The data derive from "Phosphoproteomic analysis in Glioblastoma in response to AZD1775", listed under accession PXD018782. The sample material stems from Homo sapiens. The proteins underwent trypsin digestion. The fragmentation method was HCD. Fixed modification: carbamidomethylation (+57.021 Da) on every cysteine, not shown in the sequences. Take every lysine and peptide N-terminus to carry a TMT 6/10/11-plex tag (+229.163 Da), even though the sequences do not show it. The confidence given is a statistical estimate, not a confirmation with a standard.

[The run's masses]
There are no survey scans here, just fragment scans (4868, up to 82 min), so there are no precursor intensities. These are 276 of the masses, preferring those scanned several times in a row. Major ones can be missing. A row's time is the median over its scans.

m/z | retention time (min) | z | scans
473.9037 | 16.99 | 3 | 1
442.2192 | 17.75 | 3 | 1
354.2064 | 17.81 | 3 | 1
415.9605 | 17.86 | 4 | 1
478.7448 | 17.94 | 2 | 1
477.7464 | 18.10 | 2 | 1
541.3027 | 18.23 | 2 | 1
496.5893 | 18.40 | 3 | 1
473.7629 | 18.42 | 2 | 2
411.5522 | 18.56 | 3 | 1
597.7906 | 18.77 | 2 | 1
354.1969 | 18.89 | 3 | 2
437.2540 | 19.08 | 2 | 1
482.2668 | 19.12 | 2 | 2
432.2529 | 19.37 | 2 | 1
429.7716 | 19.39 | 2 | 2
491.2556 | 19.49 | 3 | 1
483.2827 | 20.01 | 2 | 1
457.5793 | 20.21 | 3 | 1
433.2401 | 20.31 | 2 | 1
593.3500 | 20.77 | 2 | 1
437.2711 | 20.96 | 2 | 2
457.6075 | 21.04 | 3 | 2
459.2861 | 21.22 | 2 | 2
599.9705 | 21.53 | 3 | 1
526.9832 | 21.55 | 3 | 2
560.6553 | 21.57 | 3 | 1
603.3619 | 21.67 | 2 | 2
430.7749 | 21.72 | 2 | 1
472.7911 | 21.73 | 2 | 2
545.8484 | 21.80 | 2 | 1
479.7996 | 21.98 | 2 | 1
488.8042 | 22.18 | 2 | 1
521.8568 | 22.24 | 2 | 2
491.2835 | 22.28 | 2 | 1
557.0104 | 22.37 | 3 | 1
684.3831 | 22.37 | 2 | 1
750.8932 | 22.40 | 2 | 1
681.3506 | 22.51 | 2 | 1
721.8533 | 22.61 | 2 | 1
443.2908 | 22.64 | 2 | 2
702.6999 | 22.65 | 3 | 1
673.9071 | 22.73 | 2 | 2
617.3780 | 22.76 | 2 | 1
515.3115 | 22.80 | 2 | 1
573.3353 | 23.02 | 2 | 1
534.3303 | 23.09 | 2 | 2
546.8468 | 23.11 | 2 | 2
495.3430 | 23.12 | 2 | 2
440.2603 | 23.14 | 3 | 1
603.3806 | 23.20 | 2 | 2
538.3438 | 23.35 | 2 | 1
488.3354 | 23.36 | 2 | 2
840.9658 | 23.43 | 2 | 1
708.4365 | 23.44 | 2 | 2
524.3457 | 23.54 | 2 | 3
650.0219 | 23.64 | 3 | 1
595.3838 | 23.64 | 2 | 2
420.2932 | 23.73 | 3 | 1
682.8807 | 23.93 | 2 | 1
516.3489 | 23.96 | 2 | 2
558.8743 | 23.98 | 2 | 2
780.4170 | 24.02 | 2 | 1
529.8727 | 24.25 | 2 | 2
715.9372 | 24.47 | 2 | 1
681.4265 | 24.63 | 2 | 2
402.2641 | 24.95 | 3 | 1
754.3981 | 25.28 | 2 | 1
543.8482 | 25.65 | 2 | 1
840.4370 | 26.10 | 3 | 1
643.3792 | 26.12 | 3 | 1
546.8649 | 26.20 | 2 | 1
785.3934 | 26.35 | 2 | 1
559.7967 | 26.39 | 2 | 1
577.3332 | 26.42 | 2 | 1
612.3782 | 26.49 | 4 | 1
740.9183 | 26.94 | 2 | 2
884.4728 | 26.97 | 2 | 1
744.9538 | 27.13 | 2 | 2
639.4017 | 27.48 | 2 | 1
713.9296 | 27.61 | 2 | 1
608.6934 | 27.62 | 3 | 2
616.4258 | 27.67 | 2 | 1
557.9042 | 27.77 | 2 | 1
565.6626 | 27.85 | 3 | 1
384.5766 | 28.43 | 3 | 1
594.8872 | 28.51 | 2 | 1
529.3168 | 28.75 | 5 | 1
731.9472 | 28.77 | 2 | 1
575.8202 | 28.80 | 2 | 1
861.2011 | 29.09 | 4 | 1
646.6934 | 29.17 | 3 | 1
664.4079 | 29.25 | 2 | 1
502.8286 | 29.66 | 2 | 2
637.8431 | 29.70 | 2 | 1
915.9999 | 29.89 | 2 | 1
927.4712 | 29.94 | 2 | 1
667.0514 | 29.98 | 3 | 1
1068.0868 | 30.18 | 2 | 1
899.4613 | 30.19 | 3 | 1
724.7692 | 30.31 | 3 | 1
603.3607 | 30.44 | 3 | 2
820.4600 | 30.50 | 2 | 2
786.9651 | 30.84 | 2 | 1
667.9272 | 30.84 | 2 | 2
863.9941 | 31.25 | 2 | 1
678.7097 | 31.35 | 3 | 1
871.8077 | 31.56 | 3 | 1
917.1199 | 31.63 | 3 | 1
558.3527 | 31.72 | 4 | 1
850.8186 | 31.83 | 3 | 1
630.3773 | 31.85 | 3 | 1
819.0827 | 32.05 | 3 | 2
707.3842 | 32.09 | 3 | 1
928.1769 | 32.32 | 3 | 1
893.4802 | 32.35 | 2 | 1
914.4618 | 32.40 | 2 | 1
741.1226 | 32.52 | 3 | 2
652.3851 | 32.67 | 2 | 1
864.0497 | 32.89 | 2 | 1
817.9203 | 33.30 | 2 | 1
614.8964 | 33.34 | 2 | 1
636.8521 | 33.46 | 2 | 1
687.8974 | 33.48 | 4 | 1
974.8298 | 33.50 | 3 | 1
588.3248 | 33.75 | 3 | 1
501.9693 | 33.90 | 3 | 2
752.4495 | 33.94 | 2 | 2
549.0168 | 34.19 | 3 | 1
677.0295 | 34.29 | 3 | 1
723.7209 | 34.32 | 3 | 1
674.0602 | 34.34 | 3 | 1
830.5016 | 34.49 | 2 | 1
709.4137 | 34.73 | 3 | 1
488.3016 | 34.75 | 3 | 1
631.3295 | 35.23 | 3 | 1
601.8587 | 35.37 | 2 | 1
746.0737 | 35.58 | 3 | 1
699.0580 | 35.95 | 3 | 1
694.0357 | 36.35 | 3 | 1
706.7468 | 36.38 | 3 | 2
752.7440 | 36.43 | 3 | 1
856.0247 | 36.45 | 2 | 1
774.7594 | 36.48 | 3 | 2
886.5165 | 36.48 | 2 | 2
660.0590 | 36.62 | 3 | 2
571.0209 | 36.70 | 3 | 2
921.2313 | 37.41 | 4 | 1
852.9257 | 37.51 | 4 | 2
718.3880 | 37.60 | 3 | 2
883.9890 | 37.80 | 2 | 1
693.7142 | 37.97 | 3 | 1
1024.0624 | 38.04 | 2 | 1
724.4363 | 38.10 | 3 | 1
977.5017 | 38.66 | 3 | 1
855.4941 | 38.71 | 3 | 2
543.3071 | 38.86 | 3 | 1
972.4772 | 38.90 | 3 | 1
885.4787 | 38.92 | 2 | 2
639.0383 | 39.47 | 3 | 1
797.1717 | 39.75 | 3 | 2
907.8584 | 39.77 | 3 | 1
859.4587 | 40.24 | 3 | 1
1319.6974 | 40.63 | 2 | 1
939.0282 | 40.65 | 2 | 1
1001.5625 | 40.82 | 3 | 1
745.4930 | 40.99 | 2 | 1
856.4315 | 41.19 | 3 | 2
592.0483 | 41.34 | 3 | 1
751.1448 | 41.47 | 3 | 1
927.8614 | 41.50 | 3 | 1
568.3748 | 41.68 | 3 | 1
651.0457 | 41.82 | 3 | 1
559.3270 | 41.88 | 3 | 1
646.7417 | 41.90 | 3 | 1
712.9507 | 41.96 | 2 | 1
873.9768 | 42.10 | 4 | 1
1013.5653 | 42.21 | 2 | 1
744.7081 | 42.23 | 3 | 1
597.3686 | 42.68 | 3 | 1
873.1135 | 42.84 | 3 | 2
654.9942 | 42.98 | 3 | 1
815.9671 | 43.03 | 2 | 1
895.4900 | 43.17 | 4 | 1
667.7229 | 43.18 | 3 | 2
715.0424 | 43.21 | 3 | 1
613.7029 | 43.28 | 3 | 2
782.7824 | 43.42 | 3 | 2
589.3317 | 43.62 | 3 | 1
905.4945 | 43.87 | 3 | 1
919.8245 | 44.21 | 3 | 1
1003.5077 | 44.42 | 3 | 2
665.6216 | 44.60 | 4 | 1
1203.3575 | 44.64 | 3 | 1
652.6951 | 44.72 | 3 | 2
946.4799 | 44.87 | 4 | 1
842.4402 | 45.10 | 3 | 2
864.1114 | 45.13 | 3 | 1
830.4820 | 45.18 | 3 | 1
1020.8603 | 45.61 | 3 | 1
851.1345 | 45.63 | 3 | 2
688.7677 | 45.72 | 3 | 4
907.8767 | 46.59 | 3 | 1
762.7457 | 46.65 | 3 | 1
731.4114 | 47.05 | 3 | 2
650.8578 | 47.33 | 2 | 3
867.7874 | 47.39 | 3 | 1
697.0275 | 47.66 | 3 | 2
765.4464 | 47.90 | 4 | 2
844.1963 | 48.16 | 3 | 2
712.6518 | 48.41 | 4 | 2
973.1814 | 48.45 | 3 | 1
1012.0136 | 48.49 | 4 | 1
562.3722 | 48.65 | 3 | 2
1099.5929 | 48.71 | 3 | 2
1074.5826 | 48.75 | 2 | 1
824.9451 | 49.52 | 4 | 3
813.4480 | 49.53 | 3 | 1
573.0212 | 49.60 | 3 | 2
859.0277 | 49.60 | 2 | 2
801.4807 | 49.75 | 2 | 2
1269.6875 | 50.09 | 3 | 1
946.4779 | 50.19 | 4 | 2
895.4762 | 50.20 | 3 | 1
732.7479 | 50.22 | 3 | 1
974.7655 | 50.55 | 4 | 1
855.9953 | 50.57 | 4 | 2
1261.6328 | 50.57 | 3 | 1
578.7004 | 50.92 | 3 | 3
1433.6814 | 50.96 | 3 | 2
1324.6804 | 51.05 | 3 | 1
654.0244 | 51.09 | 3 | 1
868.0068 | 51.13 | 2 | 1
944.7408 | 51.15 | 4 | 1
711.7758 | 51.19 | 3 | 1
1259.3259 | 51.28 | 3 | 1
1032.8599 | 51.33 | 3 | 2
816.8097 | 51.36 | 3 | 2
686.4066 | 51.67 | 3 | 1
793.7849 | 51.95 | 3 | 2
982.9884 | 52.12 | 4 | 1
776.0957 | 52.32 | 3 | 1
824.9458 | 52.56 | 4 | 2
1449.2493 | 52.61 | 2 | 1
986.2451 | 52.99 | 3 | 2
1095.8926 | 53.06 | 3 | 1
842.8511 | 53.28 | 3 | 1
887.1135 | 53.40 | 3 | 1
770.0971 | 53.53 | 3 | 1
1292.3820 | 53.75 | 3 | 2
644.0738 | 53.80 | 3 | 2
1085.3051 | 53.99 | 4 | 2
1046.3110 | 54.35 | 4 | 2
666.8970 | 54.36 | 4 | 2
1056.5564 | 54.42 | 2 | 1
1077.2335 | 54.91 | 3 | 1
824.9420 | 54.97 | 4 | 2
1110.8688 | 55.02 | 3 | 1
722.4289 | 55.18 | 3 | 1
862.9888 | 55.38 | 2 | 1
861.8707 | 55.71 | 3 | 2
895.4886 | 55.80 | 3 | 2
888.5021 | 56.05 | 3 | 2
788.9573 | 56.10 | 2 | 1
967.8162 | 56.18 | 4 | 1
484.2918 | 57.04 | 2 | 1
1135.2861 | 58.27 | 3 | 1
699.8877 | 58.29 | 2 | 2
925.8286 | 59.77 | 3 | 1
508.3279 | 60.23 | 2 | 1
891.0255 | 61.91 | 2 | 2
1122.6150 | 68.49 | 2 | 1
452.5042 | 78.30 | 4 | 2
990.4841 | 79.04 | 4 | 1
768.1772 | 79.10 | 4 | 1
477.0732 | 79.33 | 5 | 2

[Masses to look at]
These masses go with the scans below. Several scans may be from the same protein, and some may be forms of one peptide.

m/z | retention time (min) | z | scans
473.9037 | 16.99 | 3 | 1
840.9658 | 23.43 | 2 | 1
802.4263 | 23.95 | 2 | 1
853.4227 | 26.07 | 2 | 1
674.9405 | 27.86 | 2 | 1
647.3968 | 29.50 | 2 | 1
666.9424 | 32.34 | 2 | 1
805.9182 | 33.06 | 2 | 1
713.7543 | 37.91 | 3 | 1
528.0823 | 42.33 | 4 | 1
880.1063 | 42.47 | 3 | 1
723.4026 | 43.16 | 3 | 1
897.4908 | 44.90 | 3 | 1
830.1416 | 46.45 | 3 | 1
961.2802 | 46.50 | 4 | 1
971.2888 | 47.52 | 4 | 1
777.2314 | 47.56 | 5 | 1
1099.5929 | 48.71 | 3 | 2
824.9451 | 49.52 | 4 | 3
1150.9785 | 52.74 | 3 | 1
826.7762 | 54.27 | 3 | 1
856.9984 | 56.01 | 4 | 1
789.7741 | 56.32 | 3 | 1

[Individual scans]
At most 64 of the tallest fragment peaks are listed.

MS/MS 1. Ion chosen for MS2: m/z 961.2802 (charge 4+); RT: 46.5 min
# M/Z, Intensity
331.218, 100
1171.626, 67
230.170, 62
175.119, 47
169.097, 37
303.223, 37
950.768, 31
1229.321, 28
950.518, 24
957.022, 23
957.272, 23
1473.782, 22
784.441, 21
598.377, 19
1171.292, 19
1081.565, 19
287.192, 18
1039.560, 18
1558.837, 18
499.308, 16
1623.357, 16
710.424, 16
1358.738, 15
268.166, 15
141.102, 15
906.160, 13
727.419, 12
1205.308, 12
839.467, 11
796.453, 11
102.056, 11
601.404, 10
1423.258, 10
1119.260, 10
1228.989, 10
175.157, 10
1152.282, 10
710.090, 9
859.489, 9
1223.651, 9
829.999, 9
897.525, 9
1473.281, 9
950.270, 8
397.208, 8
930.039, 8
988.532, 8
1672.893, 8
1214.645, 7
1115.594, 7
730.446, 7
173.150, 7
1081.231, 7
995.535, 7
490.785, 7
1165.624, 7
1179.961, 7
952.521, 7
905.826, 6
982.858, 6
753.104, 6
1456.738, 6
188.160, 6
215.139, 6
Peptide call: TPAVEGLTEAEEEELRAELTKVEEEIVTLR (99%)
Protein: Tumor protein D54 (TPD52L2, O43399)
Peak labels:
- 102.056: E immonium
- 175.119: y1
- 230.170: whole tag
- 268.166: int. PAV
- 303.223: a1
- 331.218: b1
- 397.208: int. PAVE
- 499.308: b3
- 598.377: b4
- 601.404: y5
- 710.090: y16^3
- 710.424: y16^3 iso1
- 727.419: b5
- 730.446: y6
- 753.104: y17^3
- 784.441: b6
- 829.999: y12^2
- 859.489: y7
- 897.525: b7
- 905.826: y21^3
- 906.160: y21^3 iso1
- 930.039: y14^2
- 957.022: parent-NH3^4
- 957.272: parent-NH3^4 iso1
- 988.532: y8
- 1081.231: b25^3
- 1081.565: b25^3 iso1
- 1171.292: y29^3
- 1171.626: y29^3 iso1
- 1456.738: b12
- 1473.281: y23^2
- 1473.782: y23^2 iso1

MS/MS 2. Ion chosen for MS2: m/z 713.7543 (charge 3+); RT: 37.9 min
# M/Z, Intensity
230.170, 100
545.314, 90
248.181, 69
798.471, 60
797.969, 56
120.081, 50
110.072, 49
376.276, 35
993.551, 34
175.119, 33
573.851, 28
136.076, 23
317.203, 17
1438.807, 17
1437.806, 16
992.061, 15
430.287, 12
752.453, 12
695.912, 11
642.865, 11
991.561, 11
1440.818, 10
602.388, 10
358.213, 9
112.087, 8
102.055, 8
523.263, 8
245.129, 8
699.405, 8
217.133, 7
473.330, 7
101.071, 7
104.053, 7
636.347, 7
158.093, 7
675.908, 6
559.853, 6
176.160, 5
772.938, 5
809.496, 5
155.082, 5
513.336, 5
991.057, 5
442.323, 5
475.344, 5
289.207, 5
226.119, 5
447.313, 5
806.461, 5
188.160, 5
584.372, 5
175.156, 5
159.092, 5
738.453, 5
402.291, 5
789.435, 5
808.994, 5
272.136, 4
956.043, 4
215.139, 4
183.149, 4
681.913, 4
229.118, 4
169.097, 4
Peptide call: SLDPFKPFIIFSNR (99%)
Protein: Prolow-density lipoprotein receptor-related protein 1 (LRP1, Q07954)
Peak labels:
- 112.087: R-NH3 immonium
- 120.081: F immonium
- 158.093: y1-NH3
- 175.119: y1
- 230.170: whole tag
- 272.136: y2-NH3
- 289.207: a1
- 317.203: b1
- 358.213: int. PFI
- 402.291: a2
- 430.287: b2
- 523.263: y4
- 545.314: b3
- 573.851: b6^2
- 602.388: int. PFK
- 636.347: y5
- 675.908: y9^2
- 695.912: b8^2
- 752.453: b9^2
- 789.435: b5
- 797.969: y11^2
- 798.471: y11^2 iso1
- 808.994: b10^2
- 809.496: b10^2 iso1
- 993.551: y8

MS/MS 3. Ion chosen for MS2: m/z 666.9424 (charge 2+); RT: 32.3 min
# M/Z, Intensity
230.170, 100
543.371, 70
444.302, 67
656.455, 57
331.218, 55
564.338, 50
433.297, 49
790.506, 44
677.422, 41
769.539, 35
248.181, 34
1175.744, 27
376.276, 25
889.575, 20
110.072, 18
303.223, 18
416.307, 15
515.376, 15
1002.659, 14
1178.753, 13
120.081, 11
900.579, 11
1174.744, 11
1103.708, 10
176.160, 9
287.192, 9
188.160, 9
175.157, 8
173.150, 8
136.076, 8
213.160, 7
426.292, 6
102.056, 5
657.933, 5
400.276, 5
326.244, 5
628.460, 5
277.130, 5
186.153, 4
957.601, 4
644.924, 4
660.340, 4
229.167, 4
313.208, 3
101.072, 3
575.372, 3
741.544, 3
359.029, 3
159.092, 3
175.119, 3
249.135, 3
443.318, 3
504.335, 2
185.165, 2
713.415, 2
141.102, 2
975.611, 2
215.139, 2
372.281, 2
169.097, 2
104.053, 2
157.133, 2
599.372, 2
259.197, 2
Peptide call: TLVLLMGK (99%)
Protein: Profilin-1 (PFN1, P07737)
Peak labels:
- 104.053: M immonium
- 185.165: int. LV-CO
- 213.160: int. LV
- 230.170: whole tag
- 303.223: a1
- 326.244: int. LVL
- 331.218: b1
- 376.276: y1
- 416.307: a2
- 426.292: b2-H2O
- 433.297: y2
- 444.302: b2
- 515.376: a3
- 543.371: b3
- 564.338: y3
- 628.460: a4
- 656.455: b4
- 657.933: parent-H2O^2
- 677.422: y4
- 741.544: a5
- 769.539: b5
- 790.506: y5
- 889.575: y6
- 900.579: b6
- 957.601: b7
- 1002.659: y7

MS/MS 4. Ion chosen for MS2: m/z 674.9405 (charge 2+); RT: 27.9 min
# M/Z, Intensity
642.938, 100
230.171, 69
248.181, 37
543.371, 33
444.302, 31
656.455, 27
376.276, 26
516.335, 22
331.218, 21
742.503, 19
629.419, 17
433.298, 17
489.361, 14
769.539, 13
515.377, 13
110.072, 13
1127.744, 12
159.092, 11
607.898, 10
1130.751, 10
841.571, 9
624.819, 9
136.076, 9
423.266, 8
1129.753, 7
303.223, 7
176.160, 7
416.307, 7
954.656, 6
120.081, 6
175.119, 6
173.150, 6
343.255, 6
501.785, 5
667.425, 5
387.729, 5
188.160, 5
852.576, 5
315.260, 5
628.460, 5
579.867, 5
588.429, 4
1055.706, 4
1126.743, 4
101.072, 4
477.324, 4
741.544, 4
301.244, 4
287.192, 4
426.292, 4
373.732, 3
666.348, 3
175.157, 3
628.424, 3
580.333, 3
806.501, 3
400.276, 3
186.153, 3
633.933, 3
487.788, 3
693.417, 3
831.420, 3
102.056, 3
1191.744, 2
Compared with scan 3, this peptide measures about 16.00 Da heavier. Shared peaks include that scan's b1, b2, b3, b4, b5, y1 and y2. Moved by the same mass: scan 3's y3 to 580.333, y4 to 693.417, y5 to 806.501.
Peptide call: TLVLLM(+15.99)GK (99%)
Protein: Profilin-1 (PFN1, P07737)
Peak labels:
- 230.171: whole tag
- 303.223: a1
- 331.218: b1
- 376.276: y1
- 416.307: a2
- 426.292: b2-H2O
- 433.298: y2
- 444.302: b2
- 515.377: a3
- 516.335: y3-CH4SO
- 543.371: b3
- 580.333: y3
- 628.460: a4
- 629.419: y4-CH4SO
- 642.938: parent-CH4SO^2
- 656.455: b4
- 693.417: y4
- 741.544: a5
- 742.503: y5-CH4SO
- 769.539: b5
- 806.501: y5
- 841.571: y6-CH4SO
- 852.576: b6-CH4SO
- 954.656: y7-CH4SO

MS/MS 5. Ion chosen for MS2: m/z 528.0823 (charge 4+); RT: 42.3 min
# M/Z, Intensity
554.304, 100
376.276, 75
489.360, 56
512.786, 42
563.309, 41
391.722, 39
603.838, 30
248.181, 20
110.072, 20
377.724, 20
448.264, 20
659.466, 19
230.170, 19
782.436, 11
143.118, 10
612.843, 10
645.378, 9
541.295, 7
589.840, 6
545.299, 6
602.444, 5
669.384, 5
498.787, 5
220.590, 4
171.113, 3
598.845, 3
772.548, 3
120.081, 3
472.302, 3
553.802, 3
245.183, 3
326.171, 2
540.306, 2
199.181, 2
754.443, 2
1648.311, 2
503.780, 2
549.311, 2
Peptide call: SALSGHLETVILGLLK (99%)
Protein: Annexin A2 (ANXA2, P07355) (or a close relative)
Peak labels:
- 110.072: H immonium
- 143.118: int. LG-CO
- 171.113: int. LG
- 230.170: whole tag
- 245.183: y2^2
- 376.276: y1
- 391.722: b6^2
- 448.264: b7^2
- 489.360: y2
- 503.780: b8-H2O^2
- 512.786: b8^2
- 554.304: b9-H2O^2
- 563.309: b9^2
- 602.444: y3
- 603.838: b10-H2O^2
- 612.843: b10^2
- 645.378: b5
- 659.466: y4
- 669.384: b11^2
- 754.443: b13^2
- 772.548: y5
- 782.436: b6

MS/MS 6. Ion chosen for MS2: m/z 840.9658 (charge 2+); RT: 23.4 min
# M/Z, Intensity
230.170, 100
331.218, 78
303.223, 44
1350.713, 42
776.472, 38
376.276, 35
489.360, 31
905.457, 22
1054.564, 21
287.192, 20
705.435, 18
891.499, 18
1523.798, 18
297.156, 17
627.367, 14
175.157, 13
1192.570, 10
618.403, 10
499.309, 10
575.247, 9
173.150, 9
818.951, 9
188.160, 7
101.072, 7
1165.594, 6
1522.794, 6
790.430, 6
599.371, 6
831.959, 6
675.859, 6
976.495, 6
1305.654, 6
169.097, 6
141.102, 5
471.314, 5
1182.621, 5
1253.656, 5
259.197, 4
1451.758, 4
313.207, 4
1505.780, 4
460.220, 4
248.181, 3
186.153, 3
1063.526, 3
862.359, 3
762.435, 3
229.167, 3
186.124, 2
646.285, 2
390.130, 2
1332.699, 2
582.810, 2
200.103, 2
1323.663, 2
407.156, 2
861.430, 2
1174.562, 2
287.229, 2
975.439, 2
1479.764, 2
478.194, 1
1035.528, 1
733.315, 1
Peptide call: TPAQYDASELK (99%)
Protein: Annexin A2 (ANXA2, P07355) (or a close relative)
Peak labels:
- 101.072: Q immonium
- 141.102: int. PA-CO
- 169.097: int. PA
- 200.103: int. AQ
- 230.170: whole tag
- 297.156: int. PAQ
- 303.223: a1
- 331.218: b1
- 376.276: y1
- 407.156: int. QYD
- 460.220: int. PAQY
- 471.314: a3
- 478.194: int. AQYD
- 489.360: y2
- 499.309: b3
- 575.247: int. PAQYD
- 582.810: y8-H2O^2
- 599.371: a4
- 618.403: y3
- 627.367: b4
- 646.285: int. PAQYDA
- 675.859: y10^2
- 705.435: y4
- 762.435: a5
- 776.472: y5
- 790.430: b5
- 831.959: parent-H2O^2
- 891.499: y6
- 905.457: b6
- 976.495: b7
- 1035.528: a8
- 1054.564: y7
- 1063.526: b8
- 1165.594: y8-NH3
- 1174.562: b9-H2O
- 1182.621: y8
- 1192.570: b9
- 1253.656: y9
- 1305.654: b10
- 1332.699: y10-H2O
- 1350.713: y10

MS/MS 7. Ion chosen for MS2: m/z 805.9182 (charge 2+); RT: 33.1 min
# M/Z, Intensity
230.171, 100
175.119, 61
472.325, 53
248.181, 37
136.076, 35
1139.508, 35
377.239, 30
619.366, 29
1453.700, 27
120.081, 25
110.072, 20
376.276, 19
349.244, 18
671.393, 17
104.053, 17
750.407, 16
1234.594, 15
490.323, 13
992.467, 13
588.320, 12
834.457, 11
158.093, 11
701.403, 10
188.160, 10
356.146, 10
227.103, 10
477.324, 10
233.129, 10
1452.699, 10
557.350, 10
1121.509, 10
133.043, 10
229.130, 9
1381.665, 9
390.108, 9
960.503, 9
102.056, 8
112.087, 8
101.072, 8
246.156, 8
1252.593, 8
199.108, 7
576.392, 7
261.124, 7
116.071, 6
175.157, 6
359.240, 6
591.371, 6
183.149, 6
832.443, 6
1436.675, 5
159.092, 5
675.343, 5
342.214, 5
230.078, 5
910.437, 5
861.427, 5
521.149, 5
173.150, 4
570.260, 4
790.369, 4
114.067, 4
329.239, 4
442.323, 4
Peptide call: FLEMCNDLLAR (99%)
Protein: Heat shock 70 kDa protein 4 (HSPA4, P34932)
Peak labels:
- 102.056: E immonium
- 104.053: M immonium
- 112.087: R-NH3 immonium
- 120.081: F immonium
- 133.043: C(cam) immonium
- 158.093: y1-NH3
- 175.119: y1
- 229.130: y2-NH3
- 230.078: int. ND
- 230.171: whole tag
- 246.156: y2
- 342.214: y3-NH3
- 349.244: a1
- 359.240: y3
- 377.239: b1
- 390.108: int. CND
- 472.325: y4
- 490.323: b2
- 521.149: int. MCND
- 591.371: a3
- 619.366: b3
- 750.407: b4
- 861.427: y7
- 910.437: b5
- 992.467: y8
- 1121.509: y9
- 1139.508: b7
- 1234.594: y10
- 1252.593: b8

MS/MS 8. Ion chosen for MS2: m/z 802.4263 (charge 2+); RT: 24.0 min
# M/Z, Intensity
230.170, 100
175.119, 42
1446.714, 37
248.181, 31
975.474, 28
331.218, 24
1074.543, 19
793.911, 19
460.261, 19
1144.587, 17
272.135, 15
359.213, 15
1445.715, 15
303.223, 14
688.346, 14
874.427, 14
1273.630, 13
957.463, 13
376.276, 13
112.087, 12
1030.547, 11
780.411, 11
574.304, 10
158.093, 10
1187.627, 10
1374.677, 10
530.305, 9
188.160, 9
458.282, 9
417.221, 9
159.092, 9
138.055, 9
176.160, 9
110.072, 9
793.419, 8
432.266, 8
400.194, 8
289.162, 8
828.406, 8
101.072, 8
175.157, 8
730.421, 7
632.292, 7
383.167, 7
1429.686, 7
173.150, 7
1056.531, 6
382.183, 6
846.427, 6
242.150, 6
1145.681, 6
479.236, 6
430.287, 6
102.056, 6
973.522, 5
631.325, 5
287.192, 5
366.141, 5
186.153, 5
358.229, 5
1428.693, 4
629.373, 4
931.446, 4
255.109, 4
Peptide call: TQYEHSVQINR (55%); or TQYEHSVIQNR (40%)
Protein: SEC14-like protein 3 (SEC14L3, Q9UDX4), if the peptide is right
Peak labels for the first candidate:
- 101.072: Q immonium
- 102.056: E immonium
- 110.072: H immonium
- 112.087: R-NH3 immonium
- 158.093: y1-NH3
- 175.119: y1
- 230.170: whole tag
- 272.135: y2-NH3
- 289.162: y2
- 303.223: a1
- 331.218: b1
- 479.236: b6-H2O^2
- 530.305: y4
- 629.373: y5
- 793.419: parent-H2O^2
- 793.911: parent-NH3^2
- 957.463: b6-H2O
- 975.474: b6
- 1056.531: b7-H2O
- 1074.543: b7
- 1273.630: y10

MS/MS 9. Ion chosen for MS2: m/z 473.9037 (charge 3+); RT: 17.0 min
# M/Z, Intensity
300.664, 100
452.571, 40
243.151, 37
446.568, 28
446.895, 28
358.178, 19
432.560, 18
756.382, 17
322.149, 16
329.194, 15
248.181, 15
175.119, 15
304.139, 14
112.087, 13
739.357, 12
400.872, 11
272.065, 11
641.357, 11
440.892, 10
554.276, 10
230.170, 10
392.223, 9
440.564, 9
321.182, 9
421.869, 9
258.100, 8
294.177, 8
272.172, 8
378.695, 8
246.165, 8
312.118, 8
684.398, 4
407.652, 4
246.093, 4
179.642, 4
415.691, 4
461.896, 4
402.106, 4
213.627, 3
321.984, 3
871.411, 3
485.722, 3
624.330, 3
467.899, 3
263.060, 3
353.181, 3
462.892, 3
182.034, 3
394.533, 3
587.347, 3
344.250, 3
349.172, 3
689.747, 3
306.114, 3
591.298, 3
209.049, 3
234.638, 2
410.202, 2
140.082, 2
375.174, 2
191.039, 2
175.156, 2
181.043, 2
Peptide call: RGM(+15.99)DDDRGPR (99%)
Protein: Eukaryotic translation initiation factor 3 subunit A (EIF3A, Q14152)
Peak labels:
- 112.087: R-NH3 immonium
- 175.119: y1
- 230.170: whole tag
- 234.638: y4-NH3^2
- 243.151: y4^2
- 272.172: y2
- 300.664: y5^2
- 329.194: y3
- 349.172: y6-H2O^2
- 353.181: b4^2
- 358.178: y6^2
- 415.691: y7^2
- 452.571: parent-CH4SO^3
- 467.899: parent-H2O^3
- 641.357: b4-CH4SO
- 756.382: b5-CH4SO
- 871.411: b6-CH4SO

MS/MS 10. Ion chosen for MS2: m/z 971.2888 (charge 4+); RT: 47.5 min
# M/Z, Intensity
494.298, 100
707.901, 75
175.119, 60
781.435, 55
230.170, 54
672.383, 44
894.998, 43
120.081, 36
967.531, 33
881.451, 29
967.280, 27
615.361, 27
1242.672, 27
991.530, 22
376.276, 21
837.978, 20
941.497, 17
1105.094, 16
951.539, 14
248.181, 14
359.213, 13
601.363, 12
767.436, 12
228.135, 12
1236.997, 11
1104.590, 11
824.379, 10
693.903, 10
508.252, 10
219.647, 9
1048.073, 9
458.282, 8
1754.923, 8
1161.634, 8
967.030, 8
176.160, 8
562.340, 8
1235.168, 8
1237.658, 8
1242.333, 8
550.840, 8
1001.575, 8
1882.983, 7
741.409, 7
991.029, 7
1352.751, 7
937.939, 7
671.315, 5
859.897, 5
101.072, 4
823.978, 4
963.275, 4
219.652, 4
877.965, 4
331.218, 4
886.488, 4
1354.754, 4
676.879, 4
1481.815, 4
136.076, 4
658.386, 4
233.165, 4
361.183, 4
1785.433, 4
Peptide call: EVKGDLENAFLNLVQCIQNKPLYFADR (99%)
Protein: Annexin A2 (ANXA2, P07355)
Peak labels:
- 101.072: Q immonium
- 120.081: F immonium
- 136.076: Y immonium
- 175.119: y1
- 228.135: int. LN
- 230.170: whole tag
- 331.218: a1
- 359.213: b1
- 361.183: y3
- 458.282: b2
- 494.298: b5^2
- 508.252: y4
- 550.840: b6^2
- 615.361: b7^2
- 671.315: y5
- 672.383: b8^2
- 676.879: y9^2
- 707.901: b9^2
- 781.435: b10^2
- 837.978: b11^2
- 881.451: y7
- 886.488: b12-NH3^2
- 894.998: b12^2
- 941.497: y13^2
- 951.539: b13^2
- 967.030: parent-NH3^4
- 967.280: parent-NH3^4 iso1
- 967.531: parent-NH3^4 iso2
- 991.029: y14^2
- 1104.590: y16^2
- 1105.094: y16^2 iso1
- 1352.751: y9

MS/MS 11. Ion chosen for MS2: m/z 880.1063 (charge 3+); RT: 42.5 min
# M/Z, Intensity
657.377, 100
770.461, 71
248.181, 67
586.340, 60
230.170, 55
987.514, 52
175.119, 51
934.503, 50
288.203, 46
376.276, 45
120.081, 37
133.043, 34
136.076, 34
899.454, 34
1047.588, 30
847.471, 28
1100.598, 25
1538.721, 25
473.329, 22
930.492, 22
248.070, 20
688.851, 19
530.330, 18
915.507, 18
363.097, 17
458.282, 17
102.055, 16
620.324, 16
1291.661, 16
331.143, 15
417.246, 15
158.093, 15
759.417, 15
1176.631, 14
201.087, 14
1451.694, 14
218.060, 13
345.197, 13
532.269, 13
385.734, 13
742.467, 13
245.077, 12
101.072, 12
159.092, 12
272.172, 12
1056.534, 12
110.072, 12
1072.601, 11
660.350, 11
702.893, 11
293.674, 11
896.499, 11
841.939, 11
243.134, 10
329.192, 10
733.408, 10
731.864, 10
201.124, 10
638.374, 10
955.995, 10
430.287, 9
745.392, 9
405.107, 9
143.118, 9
Peptide call: DLQAICGISCDELSSMVLELR (99%)
Protein: Thrombospondin-1 (THBS1, P07996)
Peak labels:
- 101.072: Q immonium
- 102.055: E immonium
- 133.043: C(cam) immonium
- 158.093: y1-NH3
- 175.119: y1
- 201.124: int. IS
- 218.060: int. CG
- 230.170: whole tag
- 243.134: int. EL
- 245.077: int. DE
- 248.070: int. SC
- 288.203: y2
- 331.143: int. ICG
- 345.197: b1
- 363.097: int. SCD
- 405.107: int. CDE
- 417.246: y3
- 430.287: a2
- 458.282: b2
- 530.330: y4
- 586.340: b3
- 657.377: b4
- 742.467: a5
- 770.461: b5
- 847.471: y7
- 930.492: b6
- 934.503: y8
- 987.514: b7
- 1047.588: y9
- 1072.601: a8
- 1100.598: b8
- 1176.631: y10
- 1291.661: y11
- 1451.694: y12
- 1538.721: y13

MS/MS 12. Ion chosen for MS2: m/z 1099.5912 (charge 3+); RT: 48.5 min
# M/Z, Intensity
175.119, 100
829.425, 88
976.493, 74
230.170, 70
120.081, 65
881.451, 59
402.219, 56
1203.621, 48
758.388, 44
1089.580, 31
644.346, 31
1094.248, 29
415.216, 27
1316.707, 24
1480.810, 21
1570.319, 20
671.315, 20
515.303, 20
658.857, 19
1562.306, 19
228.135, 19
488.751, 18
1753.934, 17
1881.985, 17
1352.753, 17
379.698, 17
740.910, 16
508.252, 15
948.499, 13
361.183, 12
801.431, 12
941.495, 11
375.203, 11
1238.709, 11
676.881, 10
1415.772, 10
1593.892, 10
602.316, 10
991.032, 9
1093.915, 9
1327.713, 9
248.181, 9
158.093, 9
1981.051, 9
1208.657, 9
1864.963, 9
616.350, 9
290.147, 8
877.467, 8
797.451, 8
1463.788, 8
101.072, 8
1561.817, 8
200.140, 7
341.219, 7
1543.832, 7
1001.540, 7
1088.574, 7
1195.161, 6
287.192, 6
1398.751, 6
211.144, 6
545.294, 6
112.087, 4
Relative to scan 10, this peptide measures about 585.37 Da lighter. Recurring here: scan 10's y3, y4, y5, y7, y9, y9^2, y13^2 and y14^2.
Peptide call: GDLENAFLNLVQCIQNKPLYFADR (99%)
Protein: Annexin A2 (ANXA2, P07355)
Peak labels:
- 101.072: Q immonium
- 112.087: R-NH3 immonium
- 120.081: F immonium
- 158.093: y1-NH3
- 175.119: y1
- 200.140: int. LN-CO
- 211.144: int. PL
- 228.135: int. LN
- 230.170: whole tag
- 287.192: b1
- 290.147: y2
- 341.219: int. LNL
- 361.183: y3
- 375.203: int. FLN
- 402.219: b2
- 508.252: y4
- 515.303: b3
- 616.350: a4
- 644.346: b4
- 671.315: y5
- 676.881: y9^2
- 740.910: y10^2
- 758.388: b5
- 797.451: y11^2
- 801.431: a6
- 829.425: b6
- 877.467: y12^2
- 881.451: y7
- 941.495: y13^2
- 948.499: a7
- 976.493: b7
- 991.032: y14^2
- 1089.580: b8
- 1093.915: parent-NH3^3
- 1094.248: parent-NH3^3 iso1
- 1203.621: b9
- 1208.657: b17^2
- 1238.709: y8
- 1316.707: b10
- 1352.753: y9
- 1398.751: b11-NH3
- 1415.772: b11
- 1463.788: y10-NH3
- 1480.810: y10
- 1543.832: b12
- 1561.817: b23^2
- 1562.306: b23^2 iso1
- 1593.892: y11
- 1753.934: y12
- 1864.963: y13-NH3
- 1881.985: y13
- 1981.051: y14

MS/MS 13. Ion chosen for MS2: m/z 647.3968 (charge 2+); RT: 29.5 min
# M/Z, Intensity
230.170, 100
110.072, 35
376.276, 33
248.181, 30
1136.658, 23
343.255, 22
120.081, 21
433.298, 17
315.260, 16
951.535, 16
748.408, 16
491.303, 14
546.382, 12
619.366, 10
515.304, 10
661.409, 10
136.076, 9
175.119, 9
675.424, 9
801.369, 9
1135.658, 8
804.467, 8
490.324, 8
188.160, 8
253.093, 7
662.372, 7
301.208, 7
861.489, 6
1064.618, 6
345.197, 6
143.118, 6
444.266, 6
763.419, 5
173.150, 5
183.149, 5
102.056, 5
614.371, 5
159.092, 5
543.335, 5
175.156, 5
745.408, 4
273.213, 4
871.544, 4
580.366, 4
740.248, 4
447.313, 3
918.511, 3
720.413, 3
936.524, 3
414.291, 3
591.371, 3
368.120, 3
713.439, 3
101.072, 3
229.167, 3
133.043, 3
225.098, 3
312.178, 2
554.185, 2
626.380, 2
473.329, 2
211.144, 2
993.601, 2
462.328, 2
Peptide call: LFEELGK (99%)
Protein: Heat shock 70 kDa protein 4 (HSPA4, P34932) (or a close relative)
Peak labels:
- 102.056: E immonium
- 120.081: F immonium
- 230.170: whole tag
- 315.260: a1
- 343.255: b1
- 376.276: y1
- 433.298: y2
- 462.328: a2
- 490.324: b2
- 546.382: y3
- 591.371: a3
- 619.366: b3
- 675.424: y4
- 720.413: a4
- 748.408: b4
- 804.467: y5
- 861.489: b5
- 918.511: b6
- 951.535: y6

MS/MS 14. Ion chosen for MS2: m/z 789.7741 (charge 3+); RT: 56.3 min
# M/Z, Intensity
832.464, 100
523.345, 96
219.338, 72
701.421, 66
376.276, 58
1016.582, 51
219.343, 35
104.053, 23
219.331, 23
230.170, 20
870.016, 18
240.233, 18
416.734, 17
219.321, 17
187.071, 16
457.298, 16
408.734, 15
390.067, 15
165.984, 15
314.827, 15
Peptide call: VQMIMLAVGEVEDSIFK (90%)
Protein: 5'-3' exoribonuclease 2 (XRN2, Q9H0D6)
Peak labels:
- 104.053: M immonium
- 187.071: int. GE
- 230.170: whole tag
- 376.276: y1
- 457.298: b2
- 523.345: y2
- 701.421: b4
- 832.464: b5
- 1016.582: b7

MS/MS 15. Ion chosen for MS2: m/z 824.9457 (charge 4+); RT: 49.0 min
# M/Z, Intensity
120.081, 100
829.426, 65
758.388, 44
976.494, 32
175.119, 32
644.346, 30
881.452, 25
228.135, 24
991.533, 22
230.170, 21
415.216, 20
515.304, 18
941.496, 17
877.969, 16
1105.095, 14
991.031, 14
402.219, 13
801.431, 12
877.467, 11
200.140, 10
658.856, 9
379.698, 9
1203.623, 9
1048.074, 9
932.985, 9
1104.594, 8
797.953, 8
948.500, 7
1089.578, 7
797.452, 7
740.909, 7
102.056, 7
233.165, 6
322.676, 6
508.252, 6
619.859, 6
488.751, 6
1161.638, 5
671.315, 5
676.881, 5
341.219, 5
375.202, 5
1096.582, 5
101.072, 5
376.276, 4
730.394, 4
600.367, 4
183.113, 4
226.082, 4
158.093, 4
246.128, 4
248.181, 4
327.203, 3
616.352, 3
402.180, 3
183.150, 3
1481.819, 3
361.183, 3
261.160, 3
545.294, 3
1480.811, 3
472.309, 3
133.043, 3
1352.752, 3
The same neutral mass as scan 12, in a different charge state. The peaks in common include scan 12's y9, y9^2, y10, y10^2, y11^2, y12^2, y13^2 and y14^2.
Peptide call: GDLENAFLNLVQCIQNKPLYFADR (99%)
Protein: Annexin A2 (ANXA2, P07355)
Peak labels:
- 101.072: Q immonium
- 102.056: E immonium
- 120.081: F immonium
- 133.043: C(cam) immonium
- 158.093: y1-NH3
- 175.119: y1
- 200.140: int. LN-CO
- 228.135: int. LN
- 230.170: whole tag
- 233.165: int. FL-CO
- 261.160: int. FL
- 327.203: int. NLV
- 341.219: int. LNL
- 361.183: y3
- 375.202: int. FLN
- 402.180: int. QCI
- 402.219: b2
- 472.309: int. NK
- 508.252: y4
- 515.304: b3
- 600.367: int. QNK
- 616.352: a4
- 619.859: y8^2
- 644.346: b4
- 671.315: y5
- 676.881: y9^2
- 730.394: a5
- 740.909: y10^2
- 758.388: b5
- 797.452: y11^2
- 797.953: y11^2 iso1
- 801.431: a6
- 829.426: b6
- 877.467: y12^2
- 877.969: y12^2 iso1
- 881.452: y7
- 932.985: y13-NH3^2
- 941.496: y13^2
- 948.500: a7
- 976.494: b7
- 991.031: y14^2
- 991.533: y14^2 iso1
- 1089.578: b8
- 1104.594: y16^2
- 1105.095: y16^2 iso1
- 1203.623: b9
- 1352.752: y9
- 1480.811: y10
- 1481.819: y10 iso1

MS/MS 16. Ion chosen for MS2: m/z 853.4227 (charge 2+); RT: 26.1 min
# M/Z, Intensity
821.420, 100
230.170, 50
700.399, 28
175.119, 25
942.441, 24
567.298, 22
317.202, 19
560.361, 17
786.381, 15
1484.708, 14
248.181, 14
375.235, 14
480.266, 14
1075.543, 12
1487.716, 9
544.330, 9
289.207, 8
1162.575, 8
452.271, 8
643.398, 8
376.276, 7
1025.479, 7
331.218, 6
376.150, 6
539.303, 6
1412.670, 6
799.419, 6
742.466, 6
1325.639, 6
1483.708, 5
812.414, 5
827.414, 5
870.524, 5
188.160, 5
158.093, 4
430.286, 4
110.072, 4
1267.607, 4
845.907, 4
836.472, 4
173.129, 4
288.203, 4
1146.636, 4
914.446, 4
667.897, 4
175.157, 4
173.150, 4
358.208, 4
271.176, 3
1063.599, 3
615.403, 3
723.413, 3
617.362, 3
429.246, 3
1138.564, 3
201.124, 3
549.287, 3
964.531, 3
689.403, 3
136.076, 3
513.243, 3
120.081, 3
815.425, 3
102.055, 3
Peptide call: SYSPYDM(+15.99)LESIR (99%)
Protein: Annexin A2 (ANXA2, P07355) (or a close relative)
Peak labels:
- 102.055: E immonium
- 136.076: Y immonium
- 158.093: y1-NH3
- 175.119: y1
- 230.170: whole tag
- 271.176: y2-NH3
- 288.203: y2
- 289.207: a1
- 317.202: b1
- 358.208: y3-NH3
- 375.235: y3
- 376.150: int. PYD
- 452.271: a2
- 480.266: b2
- 539.303: a3
- 549.287: b3-H2O
- 567.298: b3
- 617.362: y5
- 700.399: y6-CH4SO
- 799.419: a5
- 815.425: y7-CH4SO
- 821.420: parent-CH4SO^2
- 827.414: b5
- 914.446: a6
- 942.441: b6
- 1025.479: b7-CH4SO
- 1075.543: y9-CH4SO
- 1138.564: b8-CH4SO
- 1162.575: y10-CH4SO
- 1267.607: b9-CH4SO
- 1325.639: y11-CH4SO

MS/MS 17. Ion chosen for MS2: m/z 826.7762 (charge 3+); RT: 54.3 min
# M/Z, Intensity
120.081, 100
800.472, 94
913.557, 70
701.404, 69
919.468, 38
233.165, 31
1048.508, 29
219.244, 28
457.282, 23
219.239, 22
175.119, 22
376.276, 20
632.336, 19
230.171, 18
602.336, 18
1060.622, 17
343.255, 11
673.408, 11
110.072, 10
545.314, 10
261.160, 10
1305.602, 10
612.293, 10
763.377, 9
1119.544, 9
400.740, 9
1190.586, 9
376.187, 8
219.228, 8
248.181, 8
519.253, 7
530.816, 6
Peptide call: ISDGVVLFIDAAEGVMLNTER (99%)
Protein: 116 kDa U5 small nuclear ribonucleoprotein component (EFTUD2, Q15029)
Peak labels:
- 120.081: F immonium
- 175.119: y1
- 230.171: whole tag
- 233.165: int. LF-CO
- 261.160: int. LF
- 343.255: b1
- 376.187: int. FID
- 519.253: y4
- 545.314: b3
- 602.336: b4
- 632.336: y5
- 673.408: a5
- 701.404: b5
- 763.377: y6
- 800.472: b6
- 913.557: b7
- 919.468: y8
- 1048.508: y9
- 1060.622: b8
- 1119.544: y10
- 1190.586: y11
- 1305.602: y12

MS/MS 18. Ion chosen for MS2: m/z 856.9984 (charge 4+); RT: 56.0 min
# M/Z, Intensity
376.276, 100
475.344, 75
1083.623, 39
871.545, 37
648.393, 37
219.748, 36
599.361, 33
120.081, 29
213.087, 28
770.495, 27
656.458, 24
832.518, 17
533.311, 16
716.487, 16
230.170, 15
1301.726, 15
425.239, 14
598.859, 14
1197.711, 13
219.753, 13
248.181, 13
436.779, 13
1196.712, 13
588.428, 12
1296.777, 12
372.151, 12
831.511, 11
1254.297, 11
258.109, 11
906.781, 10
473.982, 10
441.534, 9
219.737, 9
Peptide call: LITVNTPDLVLFVGEALVGNEAVDQLVK (90%)
Protein: Signal recognition particle receptor subunit alpha (SRPRA, P08240)
Peak labels:
- 120.081: F immonium
- 213.087: int. PD
- 230.170: whole tag
- 258.109: int. GEA
- 372.151: int. GNEA
- 376.276: y1
- 425.239: int. PDLV
- 475.344: y2
- 588.428: y3
- 656.458: b4
- 716.487: y4
- 770.495: b5
- 831.511: y5
- 871.545: b6
- 1083.623: b8
- 1196.712: b9
- 1197.711: b9 iso1
- 1301.726: y10

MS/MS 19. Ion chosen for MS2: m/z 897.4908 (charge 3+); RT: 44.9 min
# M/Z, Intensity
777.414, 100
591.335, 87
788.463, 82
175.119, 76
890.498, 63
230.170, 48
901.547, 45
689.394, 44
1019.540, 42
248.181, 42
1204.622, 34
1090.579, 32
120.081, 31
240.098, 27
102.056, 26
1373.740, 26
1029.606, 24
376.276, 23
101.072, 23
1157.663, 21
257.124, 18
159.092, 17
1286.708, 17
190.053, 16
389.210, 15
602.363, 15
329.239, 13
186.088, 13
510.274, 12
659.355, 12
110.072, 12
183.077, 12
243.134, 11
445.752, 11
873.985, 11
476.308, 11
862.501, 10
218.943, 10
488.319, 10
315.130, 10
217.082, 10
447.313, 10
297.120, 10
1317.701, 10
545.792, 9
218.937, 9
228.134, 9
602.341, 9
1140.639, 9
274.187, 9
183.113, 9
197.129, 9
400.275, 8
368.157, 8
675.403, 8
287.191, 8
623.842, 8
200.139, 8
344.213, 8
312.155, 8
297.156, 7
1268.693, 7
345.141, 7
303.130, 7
Peptide call: VFDWIEANLSEQQIVSNTLVR (99%)
Protein: Eukaryotic translation initiation factor 4 gamma 1 (EIF4G1, Q04637)
Peak labels:
- 101.072: Q immonium
- 102.056: E immonium
- 120.081: F immonium
- 159.092: W immonium
- 175.119: y1
- 186.088: int. AN
- 200.139: int. NL-CO
- 217.082: int. SE
- 228.134: int. NL
- 230.170: whole tag
- 243.134: int. IE
- 257.124: int. QQ
- 274.187: y2
- 297.120: int. EAN-H2O
- 303.130: int. SNT
- 315.130: int. EAN
- 329.239: b1
- 345.141: int. SEQ
- 476.308: b2
- 488.319: y4
- 591.335: b3
- 602.363: y5
- 689.394: y6
- 777.414: b4
- 788.463: y7
- 862.501: a5
- 890.498: b5
- 901.547: y8
- 1019.540: b6
- 1029.606: y9
- 1090.579: b7
- 1140.639: y10-NH3
- 1157.663: y10
- 1204.622: b8
- 1268.693: y11-H2O
- 1286.708: y11
- 1317.701: b9
- 1373.740: y12

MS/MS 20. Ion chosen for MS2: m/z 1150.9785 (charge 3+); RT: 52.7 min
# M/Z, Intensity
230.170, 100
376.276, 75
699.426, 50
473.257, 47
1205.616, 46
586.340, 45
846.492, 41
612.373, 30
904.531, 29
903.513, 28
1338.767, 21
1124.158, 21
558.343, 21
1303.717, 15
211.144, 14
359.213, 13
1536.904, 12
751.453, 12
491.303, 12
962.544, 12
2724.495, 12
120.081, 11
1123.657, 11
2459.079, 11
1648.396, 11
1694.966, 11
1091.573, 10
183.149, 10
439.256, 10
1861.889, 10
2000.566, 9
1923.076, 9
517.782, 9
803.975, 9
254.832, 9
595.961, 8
Peptide call: ENILFGMGNPLLDISAVVDKDFLDK (99%)
Protein: Adenosine kinase (ADK, P55263)
Peak labels:
- 120.081: F immonium
- 183.149: int. PL-CO
- 211.144: int. PL
- 230.170: whole tag
- 359.213: b1
- 376.276: y1
- 439.256: int. PLLD
- 473.257: b2
- 491.303: y2
- 558.343: a3
- 586.340: b3
- 612.373: y6^2
- 699.426: b4
- 751.453: y4
- 846.492: b5
- 903.513: b6
- 904.531: y12^2
- 1091.573: b8
- 1123.657: y16^2
- 1124.158: y16^2 iso1
- 1205.616: b9
- 1338.767: y7
- 1536.904: y9
- 1694.966: y11
- 1923.076: y13

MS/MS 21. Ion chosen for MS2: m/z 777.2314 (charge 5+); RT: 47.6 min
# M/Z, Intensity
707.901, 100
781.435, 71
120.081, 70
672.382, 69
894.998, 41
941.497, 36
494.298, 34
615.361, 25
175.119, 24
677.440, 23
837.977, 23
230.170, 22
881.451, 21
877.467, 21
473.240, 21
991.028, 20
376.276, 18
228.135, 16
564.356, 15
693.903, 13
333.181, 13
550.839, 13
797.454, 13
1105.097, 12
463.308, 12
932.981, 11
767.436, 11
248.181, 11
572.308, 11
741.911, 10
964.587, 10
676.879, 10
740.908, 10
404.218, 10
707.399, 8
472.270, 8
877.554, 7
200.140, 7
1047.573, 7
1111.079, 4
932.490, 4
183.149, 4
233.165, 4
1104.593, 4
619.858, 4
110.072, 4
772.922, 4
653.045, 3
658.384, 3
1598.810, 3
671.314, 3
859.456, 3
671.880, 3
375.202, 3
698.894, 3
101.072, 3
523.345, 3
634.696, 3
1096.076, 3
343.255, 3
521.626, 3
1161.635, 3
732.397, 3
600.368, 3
The same neutral mass as scan 10, in a different charge state and at about the same time. The peaks in common include that scan's b12^2, y1, y5, y7, y9^2, y13^2, y14^2 and y16^2.
Peptide call: EVKGDLENAFLNLVQCIQNKPLYFADR (99%)
Protein: Annexin A2 (ANXA2, P07355)
Peak labels:
- 101.072: Q immonium
- 120.081: F immonium
- 175.119: y1
- 200.140: int. LN-CO
- 228.135: int. LN
- 230.170: whole tag
- 375.202: int. FLN
- 494.298: b5^2
- 550.839: b6^2
- 600.368: int. QNK
- 615.361: b7^2
- 619.858: y8^2
- 671.314: y5
- 672.382: b8^2
- 676.879: y9^2
- 698.894: b9-H2O^2
- 707.901: b9^2
- 732.397: y10-NH3^2
- 740.908: y10^2
- 772.922: b10-NH3^2
- 781.435: b10^2
- 797.454: y11^2
- 837.977: b11^2
- 877.467: y12^2
- 881.451: y7
- 894.998: b12^2
- 932.490: y13-H2O^2
- 932.981: y13-NH3^2
- 941.497: y13^2
- 991.028: y14^2
- 1047.573: y15^2
- 1096.076: y16-NH3^2
- 1104.593: y16^2

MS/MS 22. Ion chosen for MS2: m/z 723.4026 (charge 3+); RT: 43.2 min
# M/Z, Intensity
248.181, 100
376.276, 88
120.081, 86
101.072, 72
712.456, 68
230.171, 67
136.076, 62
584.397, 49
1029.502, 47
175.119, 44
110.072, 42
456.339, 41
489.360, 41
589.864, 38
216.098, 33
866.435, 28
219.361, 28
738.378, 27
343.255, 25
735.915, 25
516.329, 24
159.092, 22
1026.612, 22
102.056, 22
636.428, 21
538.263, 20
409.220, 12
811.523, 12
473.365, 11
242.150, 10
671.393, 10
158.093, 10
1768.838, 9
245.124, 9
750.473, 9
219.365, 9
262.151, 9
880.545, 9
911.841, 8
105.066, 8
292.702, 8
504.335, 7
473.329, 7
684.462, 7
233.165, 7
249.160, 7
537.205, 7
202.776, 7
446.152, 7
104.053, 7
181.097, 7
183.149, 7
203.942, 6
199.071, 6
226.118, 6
Peptide call: LLQQVSQIYQSIEFSR (99%)
Protein: Eukaryotic translation initiation factor 3 subunit A (EIF3A, Q14152)
Peak labels:
- 101.072: Q immonium
- 102.056: E immonium
- 120.081: F immonium
- 136.076: Y immonium
- 158.093: y1-NH3
- 175.119: y1
- 216.098: int. SQ
- 230.171: whole tag
- 242.150: int. LQ
- 245.124: y2-NH3
- 262.151: y2
- 343.255: b1
- 409.220: y3
- 456.339: b2
- 538.263: y4
- 584.397: b3
- 684.462: a4
- 712.456: b4
- 738.378: y6
- 811.523: b5
- 866.435: y7
- 880.545: b6-H2O
- 1026.612: b7
- 1029.502: y8

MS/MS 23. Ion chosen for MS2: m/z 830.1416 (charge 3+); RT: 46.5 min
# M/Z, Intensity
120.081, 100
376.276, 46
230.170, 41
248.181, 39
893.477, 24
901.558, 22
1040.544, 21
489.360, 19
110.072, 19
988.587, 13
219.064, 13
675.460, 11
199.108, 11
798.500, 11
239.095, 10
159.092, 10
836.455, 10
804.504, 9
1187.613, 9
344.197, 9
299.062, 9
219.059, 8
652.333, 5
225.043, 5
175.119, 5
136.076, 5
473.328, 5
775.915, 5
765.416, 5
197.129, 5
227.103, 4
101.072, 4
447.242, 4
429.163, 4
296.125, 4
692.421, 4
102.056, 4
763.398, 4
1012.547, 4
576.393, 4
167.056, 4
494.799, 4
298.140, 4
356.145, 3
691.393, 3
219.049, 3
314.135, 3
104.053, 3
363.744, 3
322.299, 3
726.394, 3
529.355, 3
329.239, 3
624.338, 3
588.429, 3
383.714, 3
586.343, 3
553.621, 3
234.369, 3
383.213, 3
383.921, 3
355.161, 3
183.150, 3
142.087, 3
Peptide call: VCYIAGFFLTVSPESVLK (99%)
Protein: Adenosine kinase (ADK, P55263)
Peak labels:
- 102.056: E immonium
- 120.081: F immonium
- 136.076: Y immonium
- 199.108: int. PE-CO
- 227.103: int. PE
- 230.170: whole tag
- 296.125: int. SPE-H2O
- 314.135: int. SPE
- 329.239: b1
- 376.276: y1
- 489.360: y2
- 494.799: y7^2
- 586.343: y9-NH3^2
- 588.429: y3
- 624.338: a3
- 652.333: b3
- 675.460: y4
- 765.416: b4
- 804.504: y5
- 836.455: b5
- 893.477: b6
- 901.558: y6
- 988.587: y7
- 1012.547: a7
- 1040.544: b7
- 1187.613: b8

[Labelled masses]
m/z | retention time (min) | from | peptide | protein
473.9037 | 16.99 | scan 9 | RGM(+15.99)DDDRGPR | EIF3A
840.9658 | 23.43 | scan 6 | TPAQYDASELK | ANXA2 (or a close relative)
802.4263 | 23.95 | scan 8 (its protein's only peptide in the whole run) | TQYEHSVQINR (uncertain) | SEC14L3, if the peptide is right (rests on one peptide)
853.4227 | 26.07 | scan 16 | SYSPYDM(+15.99)LESIR | ANXA2 (or a close relative)
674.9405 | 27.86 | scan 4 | TLVLLM(+15.99)GK | PFN1
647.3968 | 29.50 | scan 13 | LFEELGK | HSPA4 (or a close relative)
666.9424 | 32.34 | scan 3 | TLVLLMGK | PFN1
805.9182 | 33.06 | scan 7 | FLEMCNDLLAR | HSPA4
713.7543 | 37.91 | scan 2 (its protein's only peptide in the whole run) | SLDPFKPFIIFSNR | LRP1 (rests on one peptide)
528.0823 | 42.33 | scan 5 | SALSGHLETVILGLLK | ANXA2 (or a close relative)
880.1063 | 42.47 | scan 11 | DLQAICGISCDELSSMVLELR | THBS1
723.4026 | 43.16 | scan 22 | LLQQVSQIYQSIEFSR | EIF3A
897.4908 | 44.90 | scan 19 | VFDWIEANLSEQQIVSNTLVR | EIF4G1
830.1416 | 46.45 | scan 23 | VCYIAGFFLTVSPESVLK | ADK
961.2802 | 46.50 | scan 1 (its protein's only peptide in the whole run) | TPAVEGLTEAEEEELRAELTKVEEEIVTLR | TPD52L2 (rests on one peptide)
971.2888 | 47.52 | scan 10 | EVKGDLENAFLNLVQCIQNKPLYFADR | ANXA2
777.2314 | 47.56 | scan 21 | EVKGDLENAFLNLVQCIQNKPLYFADR | ANXA2
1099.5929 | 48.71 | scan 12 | GDLENAFLNLVQCIQNKPLYFADR | ANXA2
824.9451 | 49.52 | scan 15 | GDLENAFLNLVQCIQNKPLYFADR | ANXA2
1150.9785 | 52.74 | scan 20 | ENILFGMGNPLLDISAVVDKDFLDK | ADK
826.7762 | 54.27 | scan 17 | ISDGVVLFIDAAEGVMLNTER | EFTUD2
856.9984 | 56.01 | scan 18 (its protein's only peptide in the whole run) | LITVNTPDLVLFVGEALVGNEAVDQLVK | SRPRA (rests on one peptide)
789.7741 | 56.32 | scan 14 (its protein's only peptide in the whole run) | VQMIMLAVGEVEDSIFK | XRN2 (rests on one peptide)

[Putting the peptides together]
- Scans 5, 6, 10, 12, 15, 16 and 21: 5 peptides of Annexin A2 (ANXA2, P07355). These scans cover residues 89-115, 234-245 and 247-273 of its 339 residues. 3 of the peptides could also come from a close relative.
- Scans 7 and 13: 2 peptides of Heat shock 70 kDa protein 4 (HSPA4, P34932). These scans cover residues 306-316 and 698-704 of its 840 residues. 1 of the peptides could also come from a close relative.
- Scans 9 and 22: 2 peptides of Eukaryotic translation initiation factor 3 subunit A (EIF3A, Q14152). These scans cover residues 439-454 and 960-969 of its 1382 residues.
- Scans 20 and 23: 2 peptides of Adenosine kinase (ADK, P55263). These scans cover residues 23-47 and 181-198 of its 362 residues.